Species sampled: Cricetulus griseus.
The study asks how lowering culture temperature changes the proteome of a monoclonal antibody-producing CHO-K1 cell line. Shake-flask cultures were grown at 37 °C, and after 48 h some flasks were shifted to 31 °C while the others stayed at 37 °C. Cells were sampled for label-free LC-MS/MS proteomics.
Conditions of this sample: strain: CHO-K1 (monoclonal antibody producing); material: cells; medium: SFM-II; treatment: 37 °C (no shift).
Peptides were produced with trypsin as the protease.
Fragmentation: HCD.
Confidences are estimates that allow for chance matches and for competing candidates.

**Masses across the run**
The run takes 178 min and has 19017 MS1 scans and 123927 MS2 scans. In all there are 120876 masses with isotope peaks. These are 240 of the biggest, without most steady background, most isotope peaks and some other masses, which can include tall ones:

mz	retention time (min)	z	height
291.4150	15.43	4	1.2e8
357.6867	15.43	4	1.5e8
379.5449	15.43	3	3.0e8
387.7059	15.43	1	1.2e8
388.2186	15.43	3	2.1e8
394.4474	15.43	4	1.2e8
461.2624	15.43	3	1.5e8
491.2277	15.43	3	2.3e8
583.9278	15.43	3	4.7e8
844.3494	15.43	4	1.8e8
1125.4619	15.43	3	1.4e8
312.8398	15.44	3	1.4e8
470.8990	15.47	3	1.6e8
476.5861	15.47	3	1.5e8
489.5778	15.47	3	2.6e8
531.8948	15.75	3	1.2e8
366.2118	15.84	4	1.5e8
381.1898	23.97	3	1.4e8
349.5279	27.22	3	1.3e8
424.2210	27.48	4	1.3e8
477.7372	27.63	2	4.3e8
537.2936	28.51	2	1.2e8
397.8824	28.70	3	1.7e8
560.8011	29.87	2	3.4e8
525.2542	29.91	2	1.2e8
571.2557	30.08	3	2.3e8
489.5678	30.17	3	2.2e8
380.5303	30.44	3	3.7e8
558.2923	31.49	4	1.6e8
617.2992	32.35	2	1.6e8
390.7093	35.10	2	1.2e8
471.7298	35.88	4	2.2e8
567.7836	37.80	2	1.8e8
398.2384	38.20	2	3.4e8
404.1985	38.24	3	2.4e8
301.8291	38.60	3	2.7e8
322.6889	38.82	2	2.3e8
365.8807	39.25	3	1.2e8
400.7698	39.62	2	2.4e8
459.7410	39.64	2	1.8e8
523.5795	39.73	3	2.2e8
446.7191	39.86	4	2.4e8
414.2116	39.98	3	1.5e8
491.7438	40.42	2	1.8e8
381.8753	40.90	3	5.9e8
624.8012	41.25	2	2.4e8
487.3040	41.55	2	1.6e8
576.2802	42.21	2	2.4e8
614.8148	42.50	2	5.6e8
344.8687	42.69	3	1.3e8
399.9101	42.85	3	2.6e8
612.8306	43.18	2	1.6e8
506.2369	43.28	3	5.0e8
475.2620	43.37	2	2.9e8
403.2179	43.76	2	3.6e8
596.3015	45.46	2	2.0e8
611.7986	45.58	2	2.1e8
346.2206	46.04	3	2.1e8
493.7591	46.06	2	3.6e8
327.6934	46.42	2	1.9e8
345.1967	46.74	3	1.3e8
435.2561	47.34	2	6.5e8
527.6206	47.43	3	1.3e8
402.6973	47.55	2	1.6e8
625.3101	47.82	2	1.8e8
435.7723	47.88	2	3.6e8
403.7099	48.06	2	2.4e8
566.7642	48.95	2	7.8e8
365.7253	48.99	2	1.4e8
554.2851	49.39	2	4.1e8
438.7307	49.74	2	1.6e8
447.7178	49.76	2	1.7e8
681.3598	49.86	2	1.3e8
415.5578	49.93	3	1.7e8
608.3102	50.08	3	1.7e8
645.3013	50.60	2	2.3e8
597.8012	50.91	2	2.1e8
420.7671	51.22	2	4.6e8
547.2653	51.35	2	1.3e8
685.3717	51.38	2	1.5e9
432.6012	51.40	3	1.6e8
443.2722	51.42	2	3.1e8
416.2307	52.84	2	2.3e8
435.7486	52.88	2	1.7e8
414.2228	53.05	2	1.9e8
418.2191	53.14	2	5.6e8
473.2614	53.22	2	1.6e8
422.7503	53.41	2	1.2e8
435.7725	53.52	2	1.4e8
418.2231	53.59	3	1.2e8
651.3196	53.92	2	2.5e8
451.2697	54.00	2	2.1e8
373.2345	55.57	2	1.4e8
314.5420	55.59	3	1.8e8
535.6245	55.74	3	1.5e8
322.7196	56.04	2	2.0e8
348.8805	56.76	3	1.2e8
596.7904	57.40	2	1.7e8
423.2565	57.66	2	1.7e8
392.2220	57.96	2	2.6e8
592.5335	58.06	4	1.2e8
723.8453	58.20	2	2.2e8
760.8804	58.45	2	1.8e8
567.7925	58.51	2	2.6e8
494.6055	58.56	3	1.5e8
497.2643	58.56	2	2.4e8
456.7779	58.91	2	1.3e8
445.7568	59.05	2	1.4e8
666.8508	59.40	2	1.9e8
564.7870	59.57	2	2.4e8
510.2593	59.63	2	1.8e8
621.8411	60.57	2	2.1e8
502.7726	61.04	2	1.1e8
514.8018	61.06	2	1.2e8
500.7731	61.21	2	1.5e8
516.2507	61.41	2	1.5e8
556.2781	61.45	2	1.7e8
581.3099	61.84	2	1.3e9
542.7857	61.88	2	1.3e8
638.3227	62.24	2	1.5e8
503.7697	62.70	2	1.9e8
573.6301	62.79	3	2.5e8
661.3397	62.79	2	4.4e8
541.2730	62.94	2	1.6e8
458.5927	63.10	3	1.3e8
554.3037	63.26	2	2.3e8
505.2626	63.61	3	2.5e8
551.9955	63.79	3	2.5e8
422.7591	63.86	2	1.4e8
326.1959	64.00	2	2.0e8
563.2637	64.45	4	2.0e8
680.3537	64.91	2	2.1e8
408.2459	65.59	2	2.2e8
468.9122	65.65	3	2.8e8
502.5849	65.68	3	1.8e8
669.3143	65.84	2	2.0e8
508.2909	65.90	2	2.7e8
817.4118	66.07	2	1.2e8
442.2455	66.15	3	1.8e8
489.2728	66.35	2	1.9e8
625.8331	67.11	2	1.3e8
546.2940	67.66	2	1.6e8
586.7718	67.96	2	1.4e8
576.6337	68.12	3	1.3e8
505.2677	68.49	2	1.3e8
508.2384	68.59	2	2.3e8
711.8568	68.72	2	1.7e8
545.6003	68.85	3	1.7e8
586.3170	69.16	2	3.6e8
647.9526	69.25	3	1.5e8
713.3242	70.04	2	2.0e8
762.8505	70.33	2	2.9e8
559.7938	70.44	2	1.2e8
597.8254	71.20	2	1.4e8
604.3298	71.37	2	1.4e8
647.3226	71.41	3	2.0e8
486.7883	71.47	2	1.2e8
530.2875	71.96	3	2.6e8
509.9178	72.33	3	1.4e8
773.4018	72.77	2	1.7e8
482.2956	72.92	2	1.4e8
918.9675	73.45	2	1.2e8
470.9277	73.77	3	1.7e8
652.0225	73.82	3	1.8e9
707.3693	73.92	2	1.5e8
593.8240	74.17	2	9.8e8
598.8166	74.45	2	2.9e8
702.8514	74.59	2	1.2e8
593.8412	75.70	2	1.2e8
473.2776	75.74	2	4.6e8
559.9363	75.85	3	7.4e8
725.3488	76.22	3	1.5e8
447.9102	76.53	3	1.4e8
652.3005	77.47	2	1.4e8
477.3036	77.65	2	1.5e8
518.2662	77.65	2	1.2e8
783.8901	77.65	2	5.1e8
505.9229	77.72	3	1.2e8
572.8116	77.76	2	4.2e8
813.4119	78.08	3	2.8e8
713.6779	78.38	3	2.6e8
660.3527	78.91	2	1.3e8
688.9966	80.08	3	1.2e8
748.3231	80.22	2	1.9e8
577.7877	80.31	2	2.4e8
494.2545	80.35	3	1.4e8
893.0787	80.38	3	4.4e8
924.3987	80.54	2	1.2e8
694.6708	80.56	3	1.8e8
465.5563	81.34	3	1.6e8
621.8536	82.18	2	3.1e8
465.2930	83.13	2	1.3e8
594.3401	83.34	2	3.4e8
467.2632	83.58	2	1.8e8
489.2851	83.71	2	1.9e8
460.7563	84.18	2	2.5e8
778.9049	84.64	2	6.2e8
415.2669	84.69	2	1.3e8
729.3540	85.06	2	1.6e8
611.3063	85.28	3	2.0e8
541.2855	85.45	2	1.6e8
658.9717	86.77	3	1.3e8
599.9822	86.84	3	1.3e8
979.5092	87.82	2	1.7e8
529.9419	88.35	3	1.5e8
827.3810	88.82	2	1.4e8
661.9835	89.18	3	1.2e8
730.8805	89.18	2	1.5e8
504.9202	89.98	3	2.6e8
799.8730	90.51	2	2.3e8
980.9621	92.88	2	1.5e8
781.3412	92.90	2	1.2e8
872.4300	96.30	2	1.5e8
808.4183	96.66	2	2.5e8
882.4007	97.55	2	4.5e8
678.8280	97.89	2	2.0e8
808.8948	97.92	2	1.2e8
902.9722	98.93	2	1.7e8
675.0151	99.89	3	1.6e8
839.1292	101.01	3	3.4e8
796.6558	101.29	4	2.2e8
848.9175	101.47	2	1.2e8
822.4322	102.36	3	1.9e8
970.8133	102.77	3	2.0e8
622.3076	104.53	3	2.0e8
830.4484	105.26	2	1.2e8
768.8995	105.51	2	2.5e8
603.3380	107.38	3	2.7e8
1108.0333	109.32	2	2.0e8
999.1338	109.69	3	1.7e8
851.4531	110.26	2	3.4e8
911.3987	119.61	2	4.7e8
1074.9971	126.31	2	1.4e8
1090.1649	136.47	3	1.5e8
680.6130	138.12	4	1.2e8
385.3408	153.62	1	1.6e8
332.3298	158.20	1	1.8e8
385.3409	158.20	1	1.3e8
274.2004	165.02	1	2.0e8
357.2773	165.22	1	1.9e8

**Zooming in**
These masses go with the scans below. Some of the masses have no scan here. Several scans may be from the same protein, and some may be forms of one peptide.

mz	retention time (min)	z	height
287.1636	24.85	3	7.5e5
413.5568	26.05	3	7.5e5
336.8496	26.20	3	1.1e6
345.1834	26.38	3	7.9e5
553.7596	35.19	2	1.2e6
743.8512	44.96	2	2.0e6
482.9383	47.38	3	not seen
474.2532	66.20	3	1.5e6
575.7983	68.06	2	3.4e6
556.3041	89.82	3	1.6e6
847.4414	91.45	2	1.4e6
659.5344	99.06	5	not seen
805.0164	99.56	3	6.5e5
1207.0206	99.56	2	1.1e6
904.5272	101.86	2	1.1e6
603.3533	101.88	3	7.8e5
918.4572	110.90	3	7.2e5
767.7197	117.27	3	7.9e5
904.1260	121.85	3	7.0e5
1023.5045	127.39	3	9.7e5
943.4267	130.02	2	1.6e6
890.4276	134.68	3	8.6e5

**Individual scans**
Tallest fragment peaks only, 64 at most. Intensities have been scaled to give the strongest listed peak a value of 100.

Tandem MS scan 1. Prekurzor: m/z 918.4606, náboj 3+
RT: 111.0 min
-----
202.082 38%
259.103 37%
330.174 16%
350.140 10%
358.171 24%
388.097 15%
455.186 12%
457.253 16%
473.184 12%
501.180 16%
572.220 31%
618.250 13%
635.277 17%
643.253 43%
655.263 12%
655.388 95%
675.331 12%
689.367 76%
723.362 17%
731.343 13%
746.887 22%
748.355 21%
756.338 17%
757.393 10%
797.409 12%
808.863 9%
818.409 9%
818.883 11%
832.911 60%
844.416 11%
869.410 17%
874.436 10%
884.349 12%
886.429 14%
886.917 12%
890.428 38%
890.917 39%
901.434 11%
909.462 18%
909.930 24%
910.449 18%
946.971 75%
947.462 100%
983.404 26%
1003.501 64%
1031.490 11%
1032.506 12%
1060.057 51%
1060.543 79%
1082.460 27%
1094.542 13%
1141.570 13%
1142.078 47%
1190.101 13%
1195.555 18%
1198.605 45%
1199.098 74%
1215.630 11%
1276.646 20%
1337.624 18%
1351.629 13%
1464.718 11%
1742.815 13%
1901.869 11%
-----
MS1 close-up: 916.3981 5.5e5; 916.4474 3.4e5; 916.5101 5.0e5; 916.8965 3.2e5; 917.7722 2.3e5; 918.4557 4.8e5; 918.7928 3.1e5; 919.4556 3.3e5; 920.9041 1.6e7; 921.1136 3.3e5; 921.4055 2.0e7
Call: NSGVNYLILDGDDPARPWDPLAAQR - 0.99
Source protein: Breast cancer anti-estrogen resistance protein 3 homolog isoform X5 (LOC100758812, A0A9J7J6G6)
Ions assigned: 202.082 -> b2+, 259.103 -> b3+, 330.174 -> a4+, 358.171 -> b4+, 455.186 -> b5-NH3+, 618.250 -> b6-NH3+, 635.277 -> b6+, 655.388 -> y6+, 689.367 -> y12++, 731.343 -> b7-NH3+, 746.887 -> y13++, 748.355 -> b7+, 832.911 -> y15++, 844.416 -> b8-NH3+, 890.428 -> y16++, 890.917 -> b17-NH3++, 946.971 -> y17++, 1003.501 -> y18++, 1060.057 -> y19++, 1141.570 -> y20++, 1190.101 -> y21-NH3++, 1198.605 -> y21++, 1199.098 -> y21++ M+1, 1276.646 -> y23++

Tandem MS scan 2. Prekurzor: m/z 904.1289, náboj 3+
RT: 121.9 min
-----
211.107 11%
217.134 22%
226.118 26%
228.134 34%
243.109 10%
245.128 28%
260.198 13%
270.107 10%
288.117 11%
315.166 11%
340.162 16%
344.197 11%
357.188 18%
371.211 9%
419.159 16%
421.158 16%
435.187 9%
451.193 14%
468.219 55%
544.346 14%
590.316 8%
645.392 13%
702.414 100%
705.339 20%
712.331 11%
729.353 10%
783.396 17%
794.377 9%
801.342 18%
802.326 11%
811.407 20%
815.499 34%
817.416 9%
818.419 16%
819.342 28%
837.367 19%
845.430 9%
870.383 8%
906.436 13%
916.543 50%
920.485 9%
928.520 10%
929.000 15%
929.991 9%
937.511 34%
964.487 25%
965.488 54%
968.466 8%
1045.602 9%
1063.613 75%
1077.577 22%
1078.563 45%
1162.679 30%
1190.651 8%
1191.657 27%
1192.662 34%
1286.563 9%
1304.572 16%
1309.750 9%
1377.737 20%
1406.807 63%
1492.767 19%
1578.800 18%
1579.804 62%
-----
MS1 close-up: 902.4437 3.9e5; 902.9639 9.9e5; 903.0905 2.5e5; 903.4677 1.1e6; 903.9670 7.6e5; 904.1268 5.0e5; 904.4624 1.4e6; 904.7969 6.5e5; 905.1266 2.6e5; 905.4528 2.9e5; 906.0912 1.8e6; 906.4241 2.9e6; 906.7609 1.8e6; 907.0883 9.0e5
Call: GTEFDSSLPQNQPFVFTLGTGQVIK - 0.99
Source protein: peptidylprolyl isomerase (Fkbp2, A0A9J7GU62)
Ions assigned: 217.134 -> internal-PF-CO, 226.118 -> internal-PQ, 228.134 -> internal-QV, 243.109 -> internal-QN, 245.128 -> internal-PF, 260.198 -> y2+, 270.107 -> b3-H2O+, 288.117 -> b3+, 340.162 -> internal-PQN, 344.197 -> internal-PFV, 435.187 -> b4+, 468.219 -> internal-PQNQ, 544.346 -> y5+, 645.392 -> y6+, 702.414 -> y7+, 815.499 -> y8+, 819.342 -> b8-H2O+, 837.367 -> b8+, 916.543 -> y9+, 929.000 -> y17-NH3++, 937.511 -> y17++, 1045.602 -> y10-H2O+, 1063.613 -> y10+, 1162.679 -> y11+, 1286.563 -> b12-H2O+, 1304.572 -> b12+, 1309.750 -> y12+, 1406.807 -> y13+

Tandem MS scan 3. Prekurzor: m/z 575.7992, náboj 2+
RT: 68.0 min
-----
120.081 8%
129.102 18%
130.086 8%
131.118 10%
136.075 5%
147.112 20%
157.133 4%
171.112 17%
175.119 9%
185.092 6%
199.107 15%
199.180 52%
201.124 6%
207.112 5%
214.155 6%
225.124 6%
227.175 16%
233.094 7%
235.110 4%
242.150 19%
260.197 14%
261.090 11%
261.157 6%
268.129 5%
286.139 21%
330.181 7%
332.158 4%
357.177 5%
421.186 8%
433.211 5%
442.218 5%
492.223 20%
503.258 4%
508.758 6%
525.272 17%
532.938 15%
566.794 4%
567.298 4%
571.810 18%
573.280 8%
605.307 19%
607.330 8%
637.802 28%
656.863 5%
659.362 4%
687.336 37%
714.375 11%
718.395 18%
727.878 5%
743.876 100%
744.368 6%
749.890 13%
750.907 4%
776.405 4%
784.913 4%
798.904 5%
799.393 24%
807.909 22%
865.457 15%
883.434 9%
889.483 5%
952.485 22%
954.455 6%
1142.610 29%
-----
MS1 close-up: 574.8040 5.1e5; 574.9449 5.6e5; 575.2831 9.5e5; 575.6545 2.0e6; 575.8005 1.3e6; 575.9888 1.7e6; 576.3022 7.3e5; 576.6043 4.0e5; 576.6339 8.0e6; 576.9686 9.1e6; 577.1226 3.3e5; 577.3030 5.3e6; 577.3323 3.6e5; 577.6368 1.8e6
Call: TPSFLIAC[Carbamidomethyl]NK - 0.99
Source protein: Signal recognition particle receptor subunit beta (LOC100767241, A0A9J7JXU9)
Ions assigned: 120.081 -> Imm-F, 129.102 -> y1-H2O+, 130.086 -> y1-NH3+, 147.112 -> y1+, 171.112 -> a2+, 199.107 -> b2+, 261.157 -> y2+, 268.129 -> b3-H2O+, 286.139 -> b3+, 332.158 -> internal-PSF, 421.186 -> y3+, 433.211 -> b4+, 492.223 -> y4+, 525.272 -> y9++, 566.794 -> prec-H2O++, 567.298 -> prec-H2O++ M+1, 605.307 -> y5+, 718.395 -> y6+, 865.457 -> y7+, 952.485 -> y8+

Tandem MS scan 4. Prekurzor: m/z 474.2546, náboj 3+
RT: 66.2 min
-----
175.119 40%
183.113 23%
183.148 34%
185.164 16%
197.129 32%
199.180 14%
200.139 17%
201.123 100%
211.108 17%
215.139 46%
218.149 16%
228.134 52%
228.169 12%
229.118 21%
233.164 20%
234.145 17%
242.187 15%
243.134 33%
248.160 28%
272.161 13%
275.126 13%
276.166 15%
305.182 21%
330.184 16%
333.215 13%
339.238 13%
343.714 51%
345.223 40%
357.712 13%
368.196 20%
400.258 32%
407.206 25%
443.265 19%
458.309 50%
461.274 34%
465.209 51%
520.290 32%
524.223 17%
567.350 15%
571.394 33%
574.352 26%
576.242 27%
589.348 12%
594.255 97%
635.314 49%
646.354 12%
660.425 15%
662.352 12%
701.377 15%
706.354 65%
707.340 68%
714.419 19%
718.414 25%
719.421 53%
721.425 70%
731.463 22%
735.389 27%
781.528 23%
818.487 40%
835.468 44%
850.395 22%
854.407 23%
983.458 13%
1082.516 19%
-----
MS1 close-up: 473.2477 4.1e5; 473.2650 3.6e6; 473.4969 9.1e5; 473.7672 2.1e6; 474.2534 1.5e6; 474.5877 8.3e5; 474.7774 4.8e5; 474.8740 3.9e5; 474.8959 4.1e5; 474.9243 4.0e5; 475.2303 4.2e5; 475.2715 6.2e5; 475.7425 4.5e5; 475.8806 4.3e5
Call: PLKVEFLEC[Carbamidomethyl]SAK - 0.99
Source protein: Signal recognition particle receptor subunit beta (LOC100767241, A0A9J7JXU9)
Ions assigned: 183.148 -> a2+, 200.139 -> y2-H2O+, 201.123 -> y2-NH3+, 218.149 -> y2+, 305.182 -> y3+, 339.238 -> b3+, 357.712 -> b6++, 465.209 -> y4+, 567.350 -> b5+, 576.242 -> y5-H2O+, 594.255 -> y5+, 662.352 -> y11++, 707.340 -> y6+, 714.419 -> b6+, 854.407 -> y7+, 983.458 -> y8+, 1082.516 -> y9+

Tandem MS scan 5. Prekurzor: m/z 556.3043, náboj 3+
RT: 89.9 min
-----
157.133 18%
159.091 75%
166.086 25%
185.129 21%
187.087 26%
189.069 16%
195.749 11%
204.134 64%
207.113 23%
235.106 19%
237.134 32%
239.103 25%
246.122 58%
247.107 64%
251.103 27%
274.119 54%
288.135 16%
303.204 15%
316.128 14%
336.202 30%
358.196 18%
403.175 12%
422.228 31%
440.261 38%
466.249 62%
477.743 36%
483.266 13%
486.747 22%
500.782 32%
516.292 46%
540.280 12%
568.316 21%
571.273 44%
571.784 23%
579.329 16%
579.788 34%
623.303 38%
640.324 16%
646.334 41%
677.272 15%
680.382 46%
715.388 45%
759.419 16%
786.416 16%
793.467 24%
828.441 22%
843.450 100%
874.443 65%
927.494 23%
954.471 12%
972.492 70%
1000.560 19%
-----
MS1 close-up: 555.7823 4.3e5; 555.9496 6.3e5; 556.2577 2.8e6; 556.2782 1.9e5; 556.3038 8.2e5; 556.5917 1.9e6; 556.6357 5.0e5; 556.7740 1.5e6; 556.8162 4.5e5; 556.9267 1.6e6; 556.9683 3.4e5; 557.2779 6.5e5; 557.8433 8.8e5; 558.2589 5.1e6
Call: MGVSSGLELITLPHGR - 0.90
Source protein: Breast cancer anti-estrogen resistance protein 3 homolog isoform X5 (LOC100758812, A0A9J7J6G6)
Ions assigned: 189.069 -> b2+, 288.135 -> b3+, 466.249 -> y4+, 579.329 -> y5+, 680.382 -> y6+, 759.419 -> y15-H2O++, 793.467 -> y7+, 874.443 -> b9+

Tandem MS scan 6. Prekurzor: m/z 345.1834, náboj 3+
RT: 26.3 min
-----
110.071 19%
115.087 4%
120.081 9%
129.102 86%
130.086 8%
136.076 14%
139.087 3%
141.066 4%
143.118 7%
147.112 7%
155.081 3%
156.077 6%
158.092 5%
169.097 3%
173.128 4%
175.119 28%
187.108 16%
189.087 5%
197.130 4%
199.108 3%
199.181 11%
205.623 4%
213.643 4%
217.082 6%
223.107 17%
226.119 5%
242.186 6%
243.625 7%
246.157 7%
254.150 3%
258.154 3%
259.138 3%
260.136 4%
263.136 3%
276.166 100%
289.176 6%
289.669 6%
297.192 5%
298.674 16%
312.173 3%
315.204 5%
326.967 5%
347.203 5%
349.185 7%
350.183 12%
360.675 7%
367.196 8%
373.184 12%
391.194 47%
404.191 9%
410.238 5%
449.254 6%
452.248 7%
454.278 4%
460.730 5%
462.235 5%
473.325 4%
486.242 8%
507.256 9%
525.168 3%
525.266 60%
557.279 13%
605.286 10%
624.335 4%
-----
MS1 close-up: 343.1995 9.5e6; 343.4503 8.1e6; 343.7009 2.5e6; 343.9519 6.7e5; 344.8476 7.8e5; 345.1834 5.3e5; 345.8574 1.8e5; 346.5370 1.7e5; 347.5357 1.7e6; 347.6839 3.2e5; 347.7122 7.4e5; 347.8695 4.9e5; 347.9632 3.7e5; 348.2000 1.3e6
Call: LLSYAHSSR - 0.95
Source protein: Breast cancer anti-estrogen resistance protein 3 homolog isoform X5 (LOC100758812, A0A9J7J6G6)
Ions assigned: 110.071 -> Imm-H, 136.076 -> Imm-Y, 158.092 -> y1-NH3+, 175.119 -> y1+, 199.181 -> a2+, 243.625 -> y4++, 349.185 -> y3+, 360.675 -> y6++, 404.191 -> y7++, 460.730 -> y8++, 486.242 -> y4+, 557.279 -> y5+

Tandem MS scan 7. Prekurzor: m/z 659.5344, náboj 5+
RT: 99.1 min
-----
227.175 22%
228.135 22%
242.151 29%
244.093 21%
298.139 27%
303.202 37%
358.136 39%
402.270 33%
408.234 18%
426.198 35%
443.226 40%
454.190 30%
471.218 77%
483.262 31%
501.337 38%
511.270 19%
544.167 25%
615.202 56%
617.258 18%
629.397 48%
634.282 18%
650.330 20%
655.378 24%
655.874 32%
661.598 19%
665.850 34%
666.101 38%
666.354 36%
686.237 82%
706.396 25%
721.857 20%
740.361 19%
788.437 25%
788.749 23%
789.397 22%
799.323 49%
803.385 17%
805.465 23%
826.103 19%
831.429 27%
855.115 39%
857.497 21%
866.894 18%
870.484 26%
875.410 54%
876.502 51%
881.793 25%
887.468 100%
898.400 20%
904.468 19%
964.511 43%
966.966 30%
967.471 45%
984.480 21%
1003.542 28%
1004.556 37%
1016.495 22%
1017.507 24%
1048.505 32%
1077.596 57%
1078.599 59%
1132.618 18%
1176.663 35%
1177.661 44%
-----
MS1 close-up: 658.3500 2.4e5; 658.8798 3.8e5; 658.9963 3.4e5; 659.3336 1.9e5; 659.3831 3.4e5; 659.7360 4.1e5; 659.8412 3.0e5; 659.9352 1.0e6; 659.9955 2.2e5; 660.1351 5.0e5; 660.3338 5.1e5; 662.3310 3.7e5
Call: GGENIYPAELEDFFHKHPQVQEVQVVGVK - 0.99
Source protein: Medium-chain acyl-CoA ligase ACSF2, mitochondrial (Acsf2, G3HBE7)
Ions assigned: 244.093 -> b3+, 298.139 -> internal-PAE, 303.202 -> y3+, 358.136 -> b4+, 402.270 -> y4+, 443.226 -> a5+, 454.190 -> b5-NH3+, 471.218 -> b5+, 501.337 -> y5+, 617.258 -> b6-NH3+, 629.397 -> y6+, 634.282 -> b6+, 655.378 -> y12++, 655.874 -> y12++ M+1, 831.429 -> y21+++, 855.115 -> y22+++, 857.497 -> y8+, 887.468 -> y23+++, 1003.542 -> y17++

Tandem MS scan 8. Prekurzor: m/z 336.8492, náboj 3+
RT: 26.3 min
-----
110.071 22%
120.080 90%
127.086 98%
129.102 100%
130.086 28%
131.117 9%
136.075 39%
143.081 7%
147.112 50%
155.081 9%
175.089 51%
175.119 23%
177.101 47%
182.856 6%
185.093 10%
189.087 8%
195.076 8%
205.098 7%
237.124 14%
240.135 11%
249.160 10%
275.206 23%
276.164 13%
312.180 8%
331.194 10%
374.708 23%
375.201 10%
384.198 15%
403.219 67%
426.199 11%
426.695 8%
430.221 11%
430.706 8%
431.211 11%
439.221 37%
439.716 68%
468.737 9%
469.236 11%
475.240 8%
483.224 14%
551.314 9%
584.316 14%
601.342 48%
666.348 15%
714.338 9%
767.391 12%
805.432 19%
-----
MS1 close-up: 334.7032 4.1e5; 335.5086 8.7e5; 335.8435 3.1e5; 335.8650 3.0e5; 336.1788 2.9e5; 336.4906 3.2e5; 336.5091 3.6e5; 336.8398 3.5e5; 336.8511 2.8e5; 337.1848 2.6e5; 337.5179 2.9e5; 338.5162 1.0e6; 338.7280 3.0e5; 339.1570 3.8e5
Call: IQTDFEKK - 0.98
Source protein: Splicing factor 3A subunit 3 (Sf3a3, G3HE04)
Ions assigned: 120.080 -> Imm-F, 129.102 -> y1-H2O+, 130.086 -> y1-NH3+, 147.112 -> y1+, 275.206 -> y2+, 276.164 -> y4++, 384.198 -> y6++, 439.221 -> y7-H2O++, 439.716 -> y7-NH3++, 551.314 -> y4+, 666.348 -> y5+, 767.391 -> y6+

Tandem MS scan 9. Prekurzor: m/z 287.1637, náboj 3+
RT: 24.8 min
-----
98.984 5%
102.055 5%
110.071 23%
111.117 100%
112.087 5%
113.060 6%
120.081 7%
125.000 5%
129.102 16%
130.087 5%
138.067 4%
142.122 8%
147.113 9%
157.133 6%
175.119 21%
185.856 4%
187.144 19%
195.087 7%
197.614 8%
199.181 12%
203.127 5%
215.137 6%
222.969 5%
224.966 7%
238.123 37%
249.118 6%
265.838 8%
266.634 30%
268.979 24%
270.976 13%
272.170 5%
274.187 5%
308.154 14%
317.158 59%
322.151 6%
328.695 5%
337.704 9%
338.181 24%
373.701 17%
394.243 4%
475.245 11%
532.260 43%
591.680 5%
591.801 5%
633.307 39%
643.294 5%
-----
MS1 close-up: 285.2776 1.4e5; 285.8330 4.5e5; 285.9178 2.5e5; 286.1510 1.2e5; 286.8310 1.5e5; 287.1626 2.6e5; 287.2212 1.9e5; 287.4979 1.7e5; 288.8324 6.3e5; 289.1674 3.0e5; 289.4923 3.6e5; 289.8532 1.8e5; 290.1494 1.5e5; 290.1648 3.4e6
Call: LLTGHYR - 0.99
Source protein: Signal recognition particle receptor subunit beta (LOC100767241, A0A9J7JXU9)
Ions assigned: 110.071 -> Imm-H, 112.087 -> Imm-R-NH3, 175.119 -> y1+, 187.144 -> internal-LT-CO, 195.087 -> internal-GH, 199.181 -> a2+, 215.137 -> internal-LT, 238.123 -> y3++, 266.634 -> y4++, 308.154 -> y5-H2O++, 317.158 -> y5++, 338.181 -> y2+, 373.701 -> y6++, 532.260 -> y4+, 633.307 -> y5+

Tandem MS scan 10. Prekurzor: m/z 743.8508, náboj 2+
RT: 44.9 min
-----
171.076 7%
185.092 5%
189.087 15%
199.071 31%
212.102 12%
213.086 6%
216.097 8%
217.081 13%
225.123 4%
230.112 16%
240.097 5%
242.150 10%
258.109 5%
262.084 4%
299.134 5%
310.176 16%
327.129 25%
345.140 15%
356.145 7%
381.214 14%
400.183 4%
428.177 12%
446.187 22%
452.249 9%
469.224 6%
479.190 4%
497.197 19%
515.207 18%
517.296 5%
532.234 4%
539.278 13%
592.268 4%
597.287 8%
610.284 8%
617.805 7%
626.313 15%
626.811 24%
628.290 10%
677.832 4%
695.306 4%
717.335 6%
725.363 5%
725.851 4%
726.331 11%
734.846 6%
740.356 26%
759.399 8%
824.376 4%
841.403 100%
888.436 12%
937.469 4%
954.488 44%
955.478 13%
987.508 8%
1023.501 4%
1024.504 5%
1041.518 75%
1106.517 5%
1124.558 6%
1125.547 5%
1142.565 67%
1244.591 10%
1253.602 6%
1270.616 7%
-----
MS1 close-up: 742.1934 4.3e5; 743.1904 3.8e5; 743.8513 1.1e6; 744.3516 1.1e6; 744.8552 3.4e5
Call: DTQTSITNSSAAYK - 0.99
Source protein: Signal recognition particle receptor subunit beta (LOC100767241, A0A9J7JXU9)
Ions assigned: 189.087 -> a2+, 199.071 -> b2-H2O+, 212.102 -> internal-TQ-H2O, 216.097 -> internal-TN, 217.081 -> b2+, 230.112 -> internal-TQ, 310.176 -> y2+, 327.129 -> b3-H2O+, 345.140 -> b3+, 381.214 -> y3+, 428.177 -> b4-H2O+, 446.187 -> b4+, 452.249 -> y4+, 515.207 -> b5-H2O+, 539.278 -> y5+, 626.313 -> y6+, 626.811 -> y12-H2O++, 628.290 -> b6-H2O+, 677.832 -> y13-NH3++, 734.846 -> prec-H2O++, 740.356 -> y7+, 824.376 -> y8-NH3+, 841.403 -> y8+, 954.488 -> y9+, 1023.501 -> y10-H2O+, 1024.504 -> y10-H2O+ M+1, 1041.518 -> y10+, 1124.558 -> y11-H2O+, 1125.547 -> y11-NH3+, 1142.565 -> y11+, 1253.602 -> y12-NH3+, 1270.616 -> y12+

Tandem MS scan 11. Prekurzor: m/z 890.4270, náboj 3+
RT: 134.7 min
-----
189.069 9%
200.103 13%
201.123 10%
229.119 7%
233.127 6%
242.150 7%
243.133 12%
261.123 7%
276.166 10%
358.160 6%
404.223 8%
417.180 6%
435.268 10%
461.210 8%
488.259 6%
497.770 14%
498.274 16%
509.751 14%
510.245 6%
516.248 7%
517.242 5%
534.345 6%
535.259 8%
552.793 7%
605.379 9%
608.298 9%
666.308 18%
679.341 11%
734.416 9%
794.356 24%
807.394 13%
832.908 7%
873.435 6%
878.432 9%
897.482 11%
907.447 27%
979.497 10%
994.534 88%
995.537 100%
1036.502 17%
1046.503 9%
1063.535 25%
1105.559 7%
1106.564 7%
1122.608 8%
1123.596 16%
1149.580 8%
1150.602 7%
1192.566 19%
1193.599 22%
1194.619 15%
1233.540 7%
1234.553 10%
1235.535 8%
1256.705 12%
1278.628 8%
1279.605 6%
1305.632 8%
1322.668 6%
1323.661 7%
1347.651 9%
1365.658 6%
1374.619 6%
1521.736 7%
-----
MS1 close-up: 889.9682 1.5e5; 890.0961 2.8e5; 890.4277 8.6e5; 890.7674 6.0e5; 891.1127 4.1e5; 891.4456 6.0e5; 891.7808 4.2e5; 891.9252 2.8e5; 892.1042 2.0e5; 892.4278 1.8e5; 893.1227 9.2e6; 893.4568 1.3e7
Call: GMLDVGDESLTDLEAQ[Deamidated]PYEAVFLR - 0.90; GMLDVGDESLTDLEAQPYEAVFLR with an M+1 precursor - 0.05
The 1 Da shift has two readings: isotope or deamidation.
Source protein: Junction plakoglobin (I79_011694, G3HLU9)
Ions assigned under the best match: 189.069 -> b2+, 358.160 -> internal-DLE, 417.180 -> b4+, 435.268 -> y3+, 497.770 -> y8++, 498.274 -> y8++ M+1, 516.248 -> b5+, 534.345 -> y4+, 605.379 -> y5+, 734.416 -> y6+, 897.482 -> y7+, 994.534 -> y8+, 995.537 -> y8+ M+1, 1105.559 -> y9-H2O+, 1106.564 -> y9-NH3+, 1123.596 -> y9+, 1194.619 -> y10+, 1233.540 -> b12+, 1234.553 -> b12+ M+1, 1305.632 -> y11-H2O+, 1323.661 -> y11+

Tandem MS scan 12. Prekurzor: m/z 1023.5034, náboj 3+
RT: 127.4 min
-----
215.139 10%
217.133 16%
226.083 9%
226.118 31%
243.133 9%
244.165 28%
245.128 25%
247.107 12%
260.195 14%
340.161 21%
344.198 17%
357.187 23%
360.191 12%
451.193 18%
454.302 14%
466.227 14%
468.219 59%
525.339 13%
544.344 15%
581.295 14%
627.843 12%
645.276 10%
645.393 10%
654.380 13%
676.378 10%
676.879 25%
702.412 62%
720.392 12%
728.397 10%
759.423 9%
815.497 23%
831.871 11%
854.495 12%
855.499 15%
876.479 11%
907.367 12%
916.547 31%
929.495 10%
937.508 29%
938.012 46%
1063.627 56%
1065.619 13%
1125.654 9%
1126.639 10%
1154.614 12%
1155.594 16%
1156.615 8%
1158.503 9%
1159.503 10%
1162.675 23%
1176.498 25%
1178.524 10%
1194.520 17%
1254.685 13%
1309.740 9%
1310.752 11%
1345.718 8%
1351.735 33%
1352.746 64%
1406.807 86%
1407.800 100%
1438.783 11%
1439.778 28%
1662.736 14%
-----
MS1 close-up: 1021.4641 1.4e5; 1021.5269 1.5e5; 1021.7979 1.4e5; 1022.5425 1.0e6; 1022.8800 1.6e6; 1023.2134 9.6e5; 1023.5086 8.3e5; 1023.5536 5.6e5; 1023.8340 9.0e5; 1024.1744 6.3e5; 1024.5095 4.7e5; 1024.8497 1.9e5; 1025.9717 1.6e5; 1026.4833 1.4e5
Call: LEDGTEFDSSLPQN[Deamidated]QPFVFTLGTGQVIK - 0.45; LEDGTEFDSSLPQNQ[Deamidated]PFVFTLGTGQVIK - 0.25; LEDGTEFDSSLPQ[Deamidated]NQPFVFTLGTGQVIK - 0.25
The doubt is over which residue is modified.
Source protein: peptidylprolyl isomerase (Fkbp2, A0A9J7GU62)
Ions assigned under the best match: 215.139 -> a2+, 243.133 -> b2+, 244.165 -> y4++, 260.195 -> y2+, 344.198 -> internal-PFV, 544.344 -> y5+, 645.276 -> b6+, 645.393 -> y6+, 702.412 -> y7+, 759.423 -> y14-NH3++, 815.497 -> y8+, 907.367 -> b8+, 916.547 -> y9+, 929.495 -> y17-NH3++, 938.012 -> y17++, 1063.627 -> y10+, 1162.675 -> y11+, 1176.498 -> b11-H2O+, 1194.520 -> b11+, 1309.740 -> y12+, 1310.752 -> y12+ M+1, 1406.807 -> y13+, 1407.800 -> y13+ M+1, 1662.736 -> b15+

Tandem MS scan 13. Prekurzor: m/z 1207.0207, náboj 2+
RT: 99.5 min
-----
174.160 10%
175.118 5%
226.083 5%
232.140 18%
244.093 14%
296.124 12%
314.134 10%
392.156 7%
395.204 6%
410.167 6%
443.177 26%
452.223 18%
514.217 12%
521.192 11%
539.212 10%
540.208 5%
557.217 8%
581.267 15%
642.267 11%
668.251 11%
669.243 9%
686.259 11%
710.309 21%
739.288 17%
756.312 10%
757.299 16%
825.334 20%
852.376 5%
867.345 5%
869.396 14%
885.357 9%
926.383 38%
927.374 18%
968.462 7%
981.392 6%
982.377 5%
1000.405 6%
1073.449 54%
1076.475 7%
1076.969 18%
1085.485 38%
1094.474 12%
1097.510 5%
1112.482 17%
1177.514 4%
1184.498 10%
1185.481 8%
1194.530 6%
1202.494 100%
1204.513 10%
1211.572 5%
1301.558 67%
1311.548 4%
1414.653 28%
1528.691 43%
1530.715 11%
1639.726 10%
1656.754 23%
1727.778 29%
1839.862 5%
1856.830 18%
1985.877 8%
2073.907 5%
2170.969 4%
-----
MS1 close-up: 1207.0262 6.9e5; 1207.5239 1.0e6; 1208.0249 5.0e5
Call: ENPSEEAQNLVEFTDEEGYGR - 0.99
Source protein: Splicing factor 3A subunit 3 (Sf3a3, G3HE04)
Ions assigned: 175.118 -> y1+, 226.083 -> b2-H2O+, 232.140 -> y2+, 244.093 -> b2+, 296.124 -> internal-PSE-H2O, 314.134 -> internal-PSE, 395.204 -> y3+, 410.167 -> b4-H2O+, 443.177 -> internal-PSEE, 452.223 -> y4+, 514.217 -> internal-PSEEA, 539.212 -> b5-H2O+, 557.217 -> b5+, 581.267 -> y5+, 668.251 -> b6-H2O+, 669.243 -> b6-NH3+, 686.259 -> b6+, 710.309 -> y6+, 739.288 -> b7-H2O+, 757.299 -> b7+, 825.334 -> y7+, 867.345 -> b8-H2O+, 885.357 -> b8+, 926.383 -> y8+, 981.392 -> b9-H2O+, 982.377 -> b9-NH3+, 1073.449 -> y9+, 1076.475 -> y19-H2O++, 1076.969 -> y19-NH3++, 1085.485 -> y19++, 1094.474 -> b10-H2O+, 1112.482 -> b10+, 1184.498 -> y10-H2O+, 1185.481 -> y10-NH3+, 1194.530 -> b11-NH3+, 1202.494 -> y10+, 1301.558 -> y11+, 1414.653 -> y12+, 1528.691 -> y13+, 1639.726 -> y14-NH3+, 1656.754 -> y14+, 1727.778 -> y15+, 1856.830 -> y16+, 1985.877 -> y17+

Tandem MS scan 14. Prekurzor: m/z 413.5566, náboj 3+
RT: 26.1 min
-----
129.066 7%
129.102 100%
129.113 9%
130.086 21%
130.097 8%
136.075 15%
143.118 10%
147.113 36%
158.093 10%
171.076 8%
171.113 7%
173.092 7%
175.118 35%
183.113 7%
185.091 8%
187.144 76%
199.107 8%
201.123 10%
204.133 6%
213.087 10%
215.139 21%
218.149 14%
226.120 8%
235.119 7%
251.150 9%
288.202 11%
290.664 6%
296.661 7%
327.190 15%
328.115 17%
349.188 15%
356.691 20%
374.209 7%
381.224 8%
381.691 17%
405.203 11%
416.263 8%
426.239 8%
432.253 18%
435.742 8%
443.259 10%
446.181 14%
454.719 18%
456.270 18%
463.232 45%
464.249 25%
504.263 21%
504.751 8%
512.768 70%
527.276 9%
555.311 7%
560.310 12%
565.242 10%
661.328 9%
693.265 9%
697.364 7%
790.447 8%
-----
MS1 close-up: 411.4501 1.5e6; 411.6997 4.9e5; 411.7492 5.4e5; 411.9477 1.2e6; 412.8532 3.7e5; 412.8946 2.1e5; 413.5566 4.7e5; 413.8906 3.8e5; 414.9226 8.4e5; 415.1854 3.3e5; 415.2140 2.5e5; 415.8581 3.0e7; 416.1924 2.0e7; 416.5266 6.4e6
Call: TLVGGNHQSGIR - 0.99
Source protein: F-box DNA helicase 1 (H671_3g8661, A0A061IBF3)
Ions assigned: 129.113 -> Imm-R, 158.093 -> y1-NH3+, 175.118 -> y1+, 187.144 -> a2+, 215.139 -> b2+, 288.202 -> y2+, 349.188 -> y6++, 432.253 -> y4+, 454.719 -> y9-NH3++, 463.232 -> y9++, 504.263 -> y10-NH3++, 512.768 -> y10++, 560.310 -> y5+, 697.364 -> y6+

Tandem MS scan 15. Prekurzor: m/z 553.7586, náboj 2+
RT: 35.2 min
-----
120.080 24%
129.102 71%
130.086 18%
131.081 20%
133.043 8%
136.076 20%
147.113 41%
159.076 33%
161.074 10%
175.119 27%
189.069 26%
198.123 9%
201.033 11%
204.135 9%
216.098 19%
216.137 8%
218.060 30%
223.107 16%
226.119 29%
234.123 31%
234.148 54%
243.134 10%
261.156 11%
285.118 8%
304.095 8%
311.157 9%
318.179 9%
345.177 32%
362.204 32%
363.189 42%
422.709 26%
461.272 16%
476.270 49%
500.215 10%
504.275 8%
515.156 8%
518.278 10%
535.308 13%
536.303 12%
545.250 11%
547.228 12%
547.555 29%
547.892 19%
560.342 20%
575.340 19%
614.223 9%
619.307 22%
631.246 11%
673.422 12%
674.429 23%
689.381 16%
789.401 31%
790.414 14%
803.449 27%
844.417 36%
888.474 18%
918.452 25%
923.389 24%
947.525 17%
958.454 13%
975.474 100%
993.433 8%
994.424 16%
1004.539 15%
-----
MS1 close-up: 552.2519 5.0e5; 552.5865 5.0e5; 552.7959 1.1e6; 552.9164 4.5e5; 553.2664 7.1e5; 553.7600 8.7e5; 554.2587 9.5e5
Call: MGDNNVIESK - 0.99
Source protein: Dynactin subunit 6 (Dctn6, G3H615)
Ions assigned: 129.102 -> y1-H2O+, 130.086 -> y1-NH3+, 147.113 -> y1+, 161.074 -> a2+, 189.069 -> b2+, 216.137 -> y2-H2O+, 234.148 -> y2+, 304.095 -> b3+, 345.177 -> y3-H2O+, 363.189 -> y3+, 476.270 -> y4+, 515.156 -> b5-NH3+, 545.250 -> prec-NH3++, 575.340 -> y5+, 614.223 -> b6-NH3+, 631.246 -> b6+, 689.381 -> y6+, 918.452 -> y8+, 958.454 -> y9-NH3+, 975.474 -> y9+
Likely interfering peptide: TGGSEIVVTNK, 2+, precursor 552.80. Ions: 159.076 -> b2+, 216.098 -> b3+, 261.156 -> y2+, 362.204 -> y3+, 461.272 -> y4+, 560.342 -> y5+, 673.422 -> y6+

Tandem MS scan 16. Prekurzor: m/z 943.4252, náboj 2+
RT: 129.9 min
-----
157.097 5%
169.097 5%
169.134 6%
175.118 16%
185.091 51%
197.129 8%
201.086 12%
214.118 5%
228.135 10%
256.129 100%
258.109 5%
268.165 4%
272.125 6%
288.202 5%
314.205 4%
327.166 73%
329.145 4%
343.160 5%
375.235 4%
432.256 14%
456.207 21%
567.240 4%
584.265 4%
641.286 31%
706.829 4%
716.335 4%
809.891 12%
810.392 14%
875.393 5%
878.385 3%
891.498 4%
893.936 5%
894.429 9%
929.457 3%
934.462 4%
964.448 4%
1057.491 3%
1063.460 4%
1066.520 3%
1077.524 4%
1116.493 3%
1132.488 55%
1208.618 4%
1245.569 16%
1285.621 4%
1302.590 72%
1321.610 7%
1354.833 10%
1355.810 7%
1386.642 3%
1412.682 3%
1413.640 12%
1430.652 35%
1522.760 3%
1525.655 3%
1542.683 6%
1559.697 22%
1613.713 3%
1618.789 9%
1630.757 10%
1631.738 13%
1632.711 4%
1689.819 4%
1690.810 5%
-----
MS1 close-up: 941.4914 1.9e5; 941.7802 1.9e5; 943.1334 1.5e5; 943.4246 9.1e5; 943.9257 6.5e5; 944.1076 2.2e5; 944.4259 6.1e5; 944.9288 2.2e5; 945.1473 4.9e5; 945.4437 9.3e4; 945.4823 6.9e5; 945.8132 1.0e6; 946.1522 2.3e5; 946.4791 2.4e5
Call: unidentified

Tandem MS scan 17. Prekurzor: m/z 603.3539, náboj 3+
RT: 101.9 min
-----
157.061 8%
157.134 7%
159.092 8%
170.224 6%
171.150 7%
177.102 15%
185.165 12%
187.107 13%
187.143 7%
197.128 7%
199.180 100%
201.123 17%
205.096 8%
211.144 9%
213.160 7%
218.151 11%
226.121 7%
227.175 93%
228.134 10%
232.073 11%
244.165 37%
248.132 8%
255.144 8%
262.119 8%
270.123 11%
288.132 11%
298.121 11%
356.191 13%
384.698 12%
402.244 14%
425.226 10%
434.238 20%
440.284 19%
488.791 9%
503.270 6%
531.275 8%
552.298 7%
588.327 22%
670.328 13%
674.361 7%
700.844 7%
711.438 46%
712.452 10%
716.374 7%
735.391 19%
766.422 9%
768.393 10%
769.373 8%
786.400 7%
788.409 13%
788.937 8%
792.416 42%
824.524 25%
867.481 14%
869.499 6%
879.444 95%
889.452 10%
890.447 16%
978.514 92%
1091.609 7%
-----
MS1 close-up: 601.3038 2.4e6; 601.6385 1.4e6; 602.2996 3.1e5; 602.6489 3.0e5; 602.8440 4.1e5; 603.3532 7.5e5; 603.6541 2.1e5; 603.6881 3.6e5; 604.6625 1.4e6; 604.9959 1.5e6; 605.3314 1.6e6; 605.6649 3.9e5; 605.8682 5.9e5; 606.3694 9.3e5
Call: QTLSTPGTVVLGTIPVPK - 0.90
Source protein: Nucleoside-triphosphatase C1orf57 (Ntpcr, G3GWZ6)
Ions assigned: 244.165 -> y2+, 440.284 -> y4+, 531.275 -> b5+, 711.438 -> y7+, 768.393 -> b8-H2O+, 769.373 -> b8-NH3+, 786.400 -> b8+, 824.524 -> y8+

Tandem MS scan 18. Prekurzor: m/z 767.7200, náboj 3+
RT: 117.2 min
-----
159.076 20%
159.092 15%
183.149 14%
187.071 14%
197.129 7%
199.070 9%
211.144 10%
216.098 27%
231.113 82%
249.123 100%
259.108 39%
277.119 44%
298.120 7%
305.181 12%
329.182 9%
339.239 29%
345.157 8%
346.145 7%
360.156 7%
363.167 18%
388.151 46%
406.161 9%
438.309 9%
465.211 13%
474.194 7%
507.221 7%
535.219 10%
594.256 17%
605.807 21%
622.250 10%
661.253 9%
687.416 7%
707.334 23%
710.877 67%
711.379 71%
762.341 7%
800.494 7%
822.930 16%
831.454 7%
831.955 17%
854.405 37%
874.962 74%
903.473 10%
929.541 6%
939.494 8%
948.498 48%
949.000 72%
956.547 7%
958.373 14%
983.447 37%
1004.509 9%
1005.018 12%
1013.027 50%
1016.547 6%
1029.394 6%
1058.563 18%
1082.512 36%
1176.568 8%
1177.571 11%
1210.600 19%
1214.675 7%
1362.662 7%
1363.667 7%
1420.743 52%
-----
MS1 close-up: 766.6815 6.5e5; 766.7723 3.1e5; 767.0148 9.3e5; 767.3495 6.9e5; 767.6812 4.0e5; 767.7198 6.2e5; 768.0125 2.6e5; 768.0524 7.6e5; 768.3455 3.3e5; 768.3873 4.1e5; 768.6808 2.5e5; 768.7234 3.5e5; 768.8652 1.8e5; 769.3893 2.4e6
Compared with scan 4, the neutral mass is about 880.40 Da heavier. The peaks in common include that scan's y3+, y4+, y5+, y6+, y7+, y8+ and y9+.
Call: EFEFSQLPLKVEFLEC[Carbamidomethyl]SAK - 0.99
Source protein: Signal recognition particle receptor subunit beta (LOC100767241, A0A9J7JXU9)
Ions assigned: 159.076 -> internal-SA, 183.149 -> internal-LP-CO, 211.144 -> internal-LP, 216.098 -> internal-SQ, 249.123 -> a2+, 259.108 -> b2-H2O+, 277.119 -> b2+, 305.181 -> y3+, 329.182 -> internal-SQL, 339.239 -> internal-PLK, 345.157 -> internal-FSQ-H2O, 363.167 -> internal-FSQ, 388.151 -> b3-H2O+, 406.161 -> b3+, 438.309 -> internal-PLKV, 465.211 -> y4+, 535.219 -> b4-H2O+, 594.256 -> y5+, 605.807 -> y10++, 622.250 -> b5-H2O+, 707.334 -> y6+, 710.877 -> y12++, 711.379 -> y12++ M+1, 822.930 -> y14-NH3++, 831.454 -> y14++, 854.405 -> y7+, 874.962 -> y15++, 939.494 -> y16-H2O++, 948.498 -> y16++, 949.000 -> y16++ M+1, 983.447 -> y8+, 1004.509 -> y17-NH3++, 1005.018 -> y17-NH3++ M+1, 1013.027 -> y17++, 1082.512 -> y9+, 1210.600 -> y10+, 1420.743 -> y12+

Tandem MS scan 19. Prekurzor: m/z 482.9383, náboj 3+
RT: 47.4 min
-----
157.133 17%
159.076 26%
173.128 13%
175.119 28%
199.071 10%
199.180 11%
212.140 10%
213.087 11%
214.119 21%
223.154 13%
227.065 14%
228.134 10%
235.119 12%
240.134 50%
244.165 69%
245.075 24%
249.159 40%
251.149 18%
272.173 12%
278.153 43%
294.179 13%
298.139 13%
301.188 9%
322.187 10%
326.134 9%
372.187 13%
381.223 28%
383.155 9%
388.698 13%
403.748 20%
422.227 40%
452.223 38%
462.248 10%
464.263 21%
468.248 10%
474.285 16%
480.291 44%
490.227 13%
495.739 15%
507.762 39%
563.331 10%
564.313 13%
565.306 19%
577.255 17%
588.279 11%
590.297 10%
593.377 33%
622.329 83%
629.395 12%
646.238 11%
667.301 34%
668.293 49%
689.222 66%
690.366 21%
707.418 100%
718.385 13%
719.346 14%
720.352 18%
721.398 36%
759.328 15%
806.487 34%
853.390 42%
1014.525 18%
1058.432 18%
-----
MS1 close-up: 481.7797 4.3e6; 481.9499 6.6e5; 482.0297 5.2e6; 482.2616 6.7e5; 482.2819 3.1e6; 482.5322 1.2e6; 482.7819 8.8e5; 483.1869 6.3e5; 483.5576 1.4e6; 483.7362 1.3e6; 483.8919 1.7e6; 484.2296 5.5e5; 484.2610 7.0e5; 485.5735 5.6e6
Call: HPQVQEVQVVGVK - 0.90
Source protein: Medium-chain acyl-CoA ligase ACSF2, mitochondrial (Acsf2, G3HBE7)
Ions assigned: 235.119 -> b2+, 462.248 -> b4+, 590.297 -> b5+, 629.395 -> y6+, 719.346 -> b6+

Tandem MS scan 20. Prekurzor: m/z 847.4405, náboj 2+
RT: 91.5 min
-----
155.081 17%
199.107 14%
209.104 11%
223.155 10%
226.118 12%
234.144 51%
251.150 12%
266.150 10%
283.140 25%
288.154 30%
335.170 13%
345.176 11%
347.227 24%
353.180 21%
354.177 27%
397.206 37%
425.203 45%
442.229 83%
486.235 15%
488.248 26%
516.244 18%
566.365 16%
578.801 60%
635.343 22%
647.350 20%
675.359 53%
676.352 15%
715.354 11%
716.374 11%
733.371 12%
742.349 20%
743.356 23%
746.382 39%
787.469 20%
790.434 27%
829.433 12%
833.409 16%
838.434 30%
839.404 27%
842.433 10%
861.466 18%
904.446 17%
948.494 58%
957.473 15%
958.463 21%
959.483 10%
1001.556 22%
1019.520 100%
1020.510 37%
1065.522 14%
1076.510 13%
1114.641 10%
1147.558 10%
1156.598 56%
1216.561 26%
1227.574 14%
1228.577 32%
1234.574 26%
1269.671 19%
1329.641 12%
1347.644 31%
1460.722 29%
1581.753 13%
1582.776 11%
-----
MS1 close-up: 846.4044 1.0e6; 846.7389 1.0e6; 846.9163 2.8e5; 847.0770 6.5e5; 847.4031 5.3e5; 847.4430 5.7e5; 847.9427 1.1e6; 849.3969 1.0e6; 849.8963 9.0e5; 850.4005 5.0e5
Call: RDEELAKSM[Oxidation]AISLSK - 0.40
Source protein: OTU domain-containing protein 1 (Otud1, A0A9J7FIE2), if the peptide is right
Ions assigned: 234.144 -> y2+, 347.227 -> y3+, 647.350 -> y12++, 838.434 -> prec-H2O++, 842.433 -> b7+, 1076.510 -> b9+, 1147.558 -> b10+, 1329.641 -> b12-H2O+, 1347.644 -> b12+, 1460.722 -> b13+

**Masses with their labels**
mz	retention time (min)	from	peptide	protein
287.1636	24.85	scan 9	LLTGHYR	Signal recognition particle receptor subunit beta (A0A9J7JXU9)
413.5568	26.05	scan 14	TLVGGNHQSGIR	F-box DNA helicase 1 (A0A061IBF3)
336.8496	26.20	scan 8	IQTDFEKK	Sf3a3
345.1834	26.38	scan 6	LLSYAHSSR	Breast cancer anti-estrogen resistance protein 3 homolog isoform X5 (A0A9J7J6G6)
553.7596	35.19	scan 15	MGDNNVIESK	Dctn6
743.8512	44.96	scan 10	DTQTSITNSSAAYK	Signal recognition particle receptor subunit beta (A0A9J7JXU9)
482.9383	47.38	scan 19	HPQVQEVQVVGVK	Acsf2
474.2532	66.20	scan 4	PLKVEFLEC[Carbamidomethyl]SAK	Signal recognition particle receptor subunit beta (A0A9J7JXU9)
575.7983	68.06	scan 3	TPSFLIAC[Carbamidomethyl]NK	Signal recognition particle receptor subunit beta (A0A9J7JXU9)
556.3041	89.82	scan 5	MGVSSGLELITLPHGR	Breast cancer anti-estrogen resistance protein 3 homolog isoform X5 (A0A9J7J6G6)
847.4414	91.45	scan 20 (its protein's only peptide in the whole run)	RDEELAKSM[Oxidation]AISLSK (only a guess)	Otud1, if the peptide is right (rests on one peptide)
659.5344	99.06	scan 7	GGENIYPAELEDFFHKHPQVQEVQVVGVK	Acsf2
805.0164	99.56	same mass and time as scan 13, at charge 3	ENPSEEAQNLVEFTDEEGYGR	Sf3a3
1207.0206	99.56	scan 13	ENPSEEAQNLVEFTDEEGYGR	Sf3a3
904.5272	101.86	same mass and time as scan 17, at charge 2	QTLSTPGTVVLGTIPVPK	Ntpcr
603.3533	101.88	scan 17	QTLSTPGTVVLGTIPVPK	Ntpcr
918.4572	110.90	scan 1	NSGVNYLILDGDDPARPWDPLAAQR	Breast cancer anti-estrogen resistance protein 3 homolog isoform X5 (A0A9J7J6G6)
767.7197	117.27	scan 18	EFEFSQLPLKVEFLEC[Carbamidomethyl]SAK	Signal recognition particle receptor subunit beta (A0A9J7JXU9)
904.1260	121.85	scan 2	GTEFDSSLPQNQPFVFTLGTGQVIK	Fkbp2
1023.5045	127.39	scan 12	LEDGTEFDSSLPQN[Deamidated]QPFVFTLGTGQVIK (site uncertain)	Fkbp2
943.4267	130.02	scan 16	not assigned	-
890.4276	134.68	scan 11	GMLDVGDESLTDLEAQ[Deamidated]PYEAVFLR	Junction plakoglobin (G3HLU9)

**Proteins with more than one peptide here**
- Scans 1, 5 and 6: 3 peptides of Breast cancer anti-estrogen resistance protein 3 homolog isoform X5 (LOC100758812, A0A9J7J6G6). These scans cover residues 446-454, 470-494 and 578-593 of its 826 residues.
- Scans 2 and 12: 2 peptides of peptidylprolyl isomerase (Fkbp2, A0A9J7GU62). These scans cover residues 248-275 of its 330 residues.
- Scans 3, 4, 9, 10 and 18: 5 peptides of Signal recognition particle receptor subunit beta (LOC100767241, A0A9J7JXU9). These scans cover residues 793-813, 881-890 and 940-958 of its 980 residues.
- Scans 7 and 19: 2 peptides of Medium-chain acyl-CoA ligase ACSF2, mitochondrial (Acsf2, G3HBE7). These scans cover residues 516-544 of its 615 residues.
- Scans 8 and 13: 2 peptides of Splicing factor 3A subunit 3 (Sf3a3, G3HE04). These scans cover residues 118-138 and 213-220 of its 501 residues.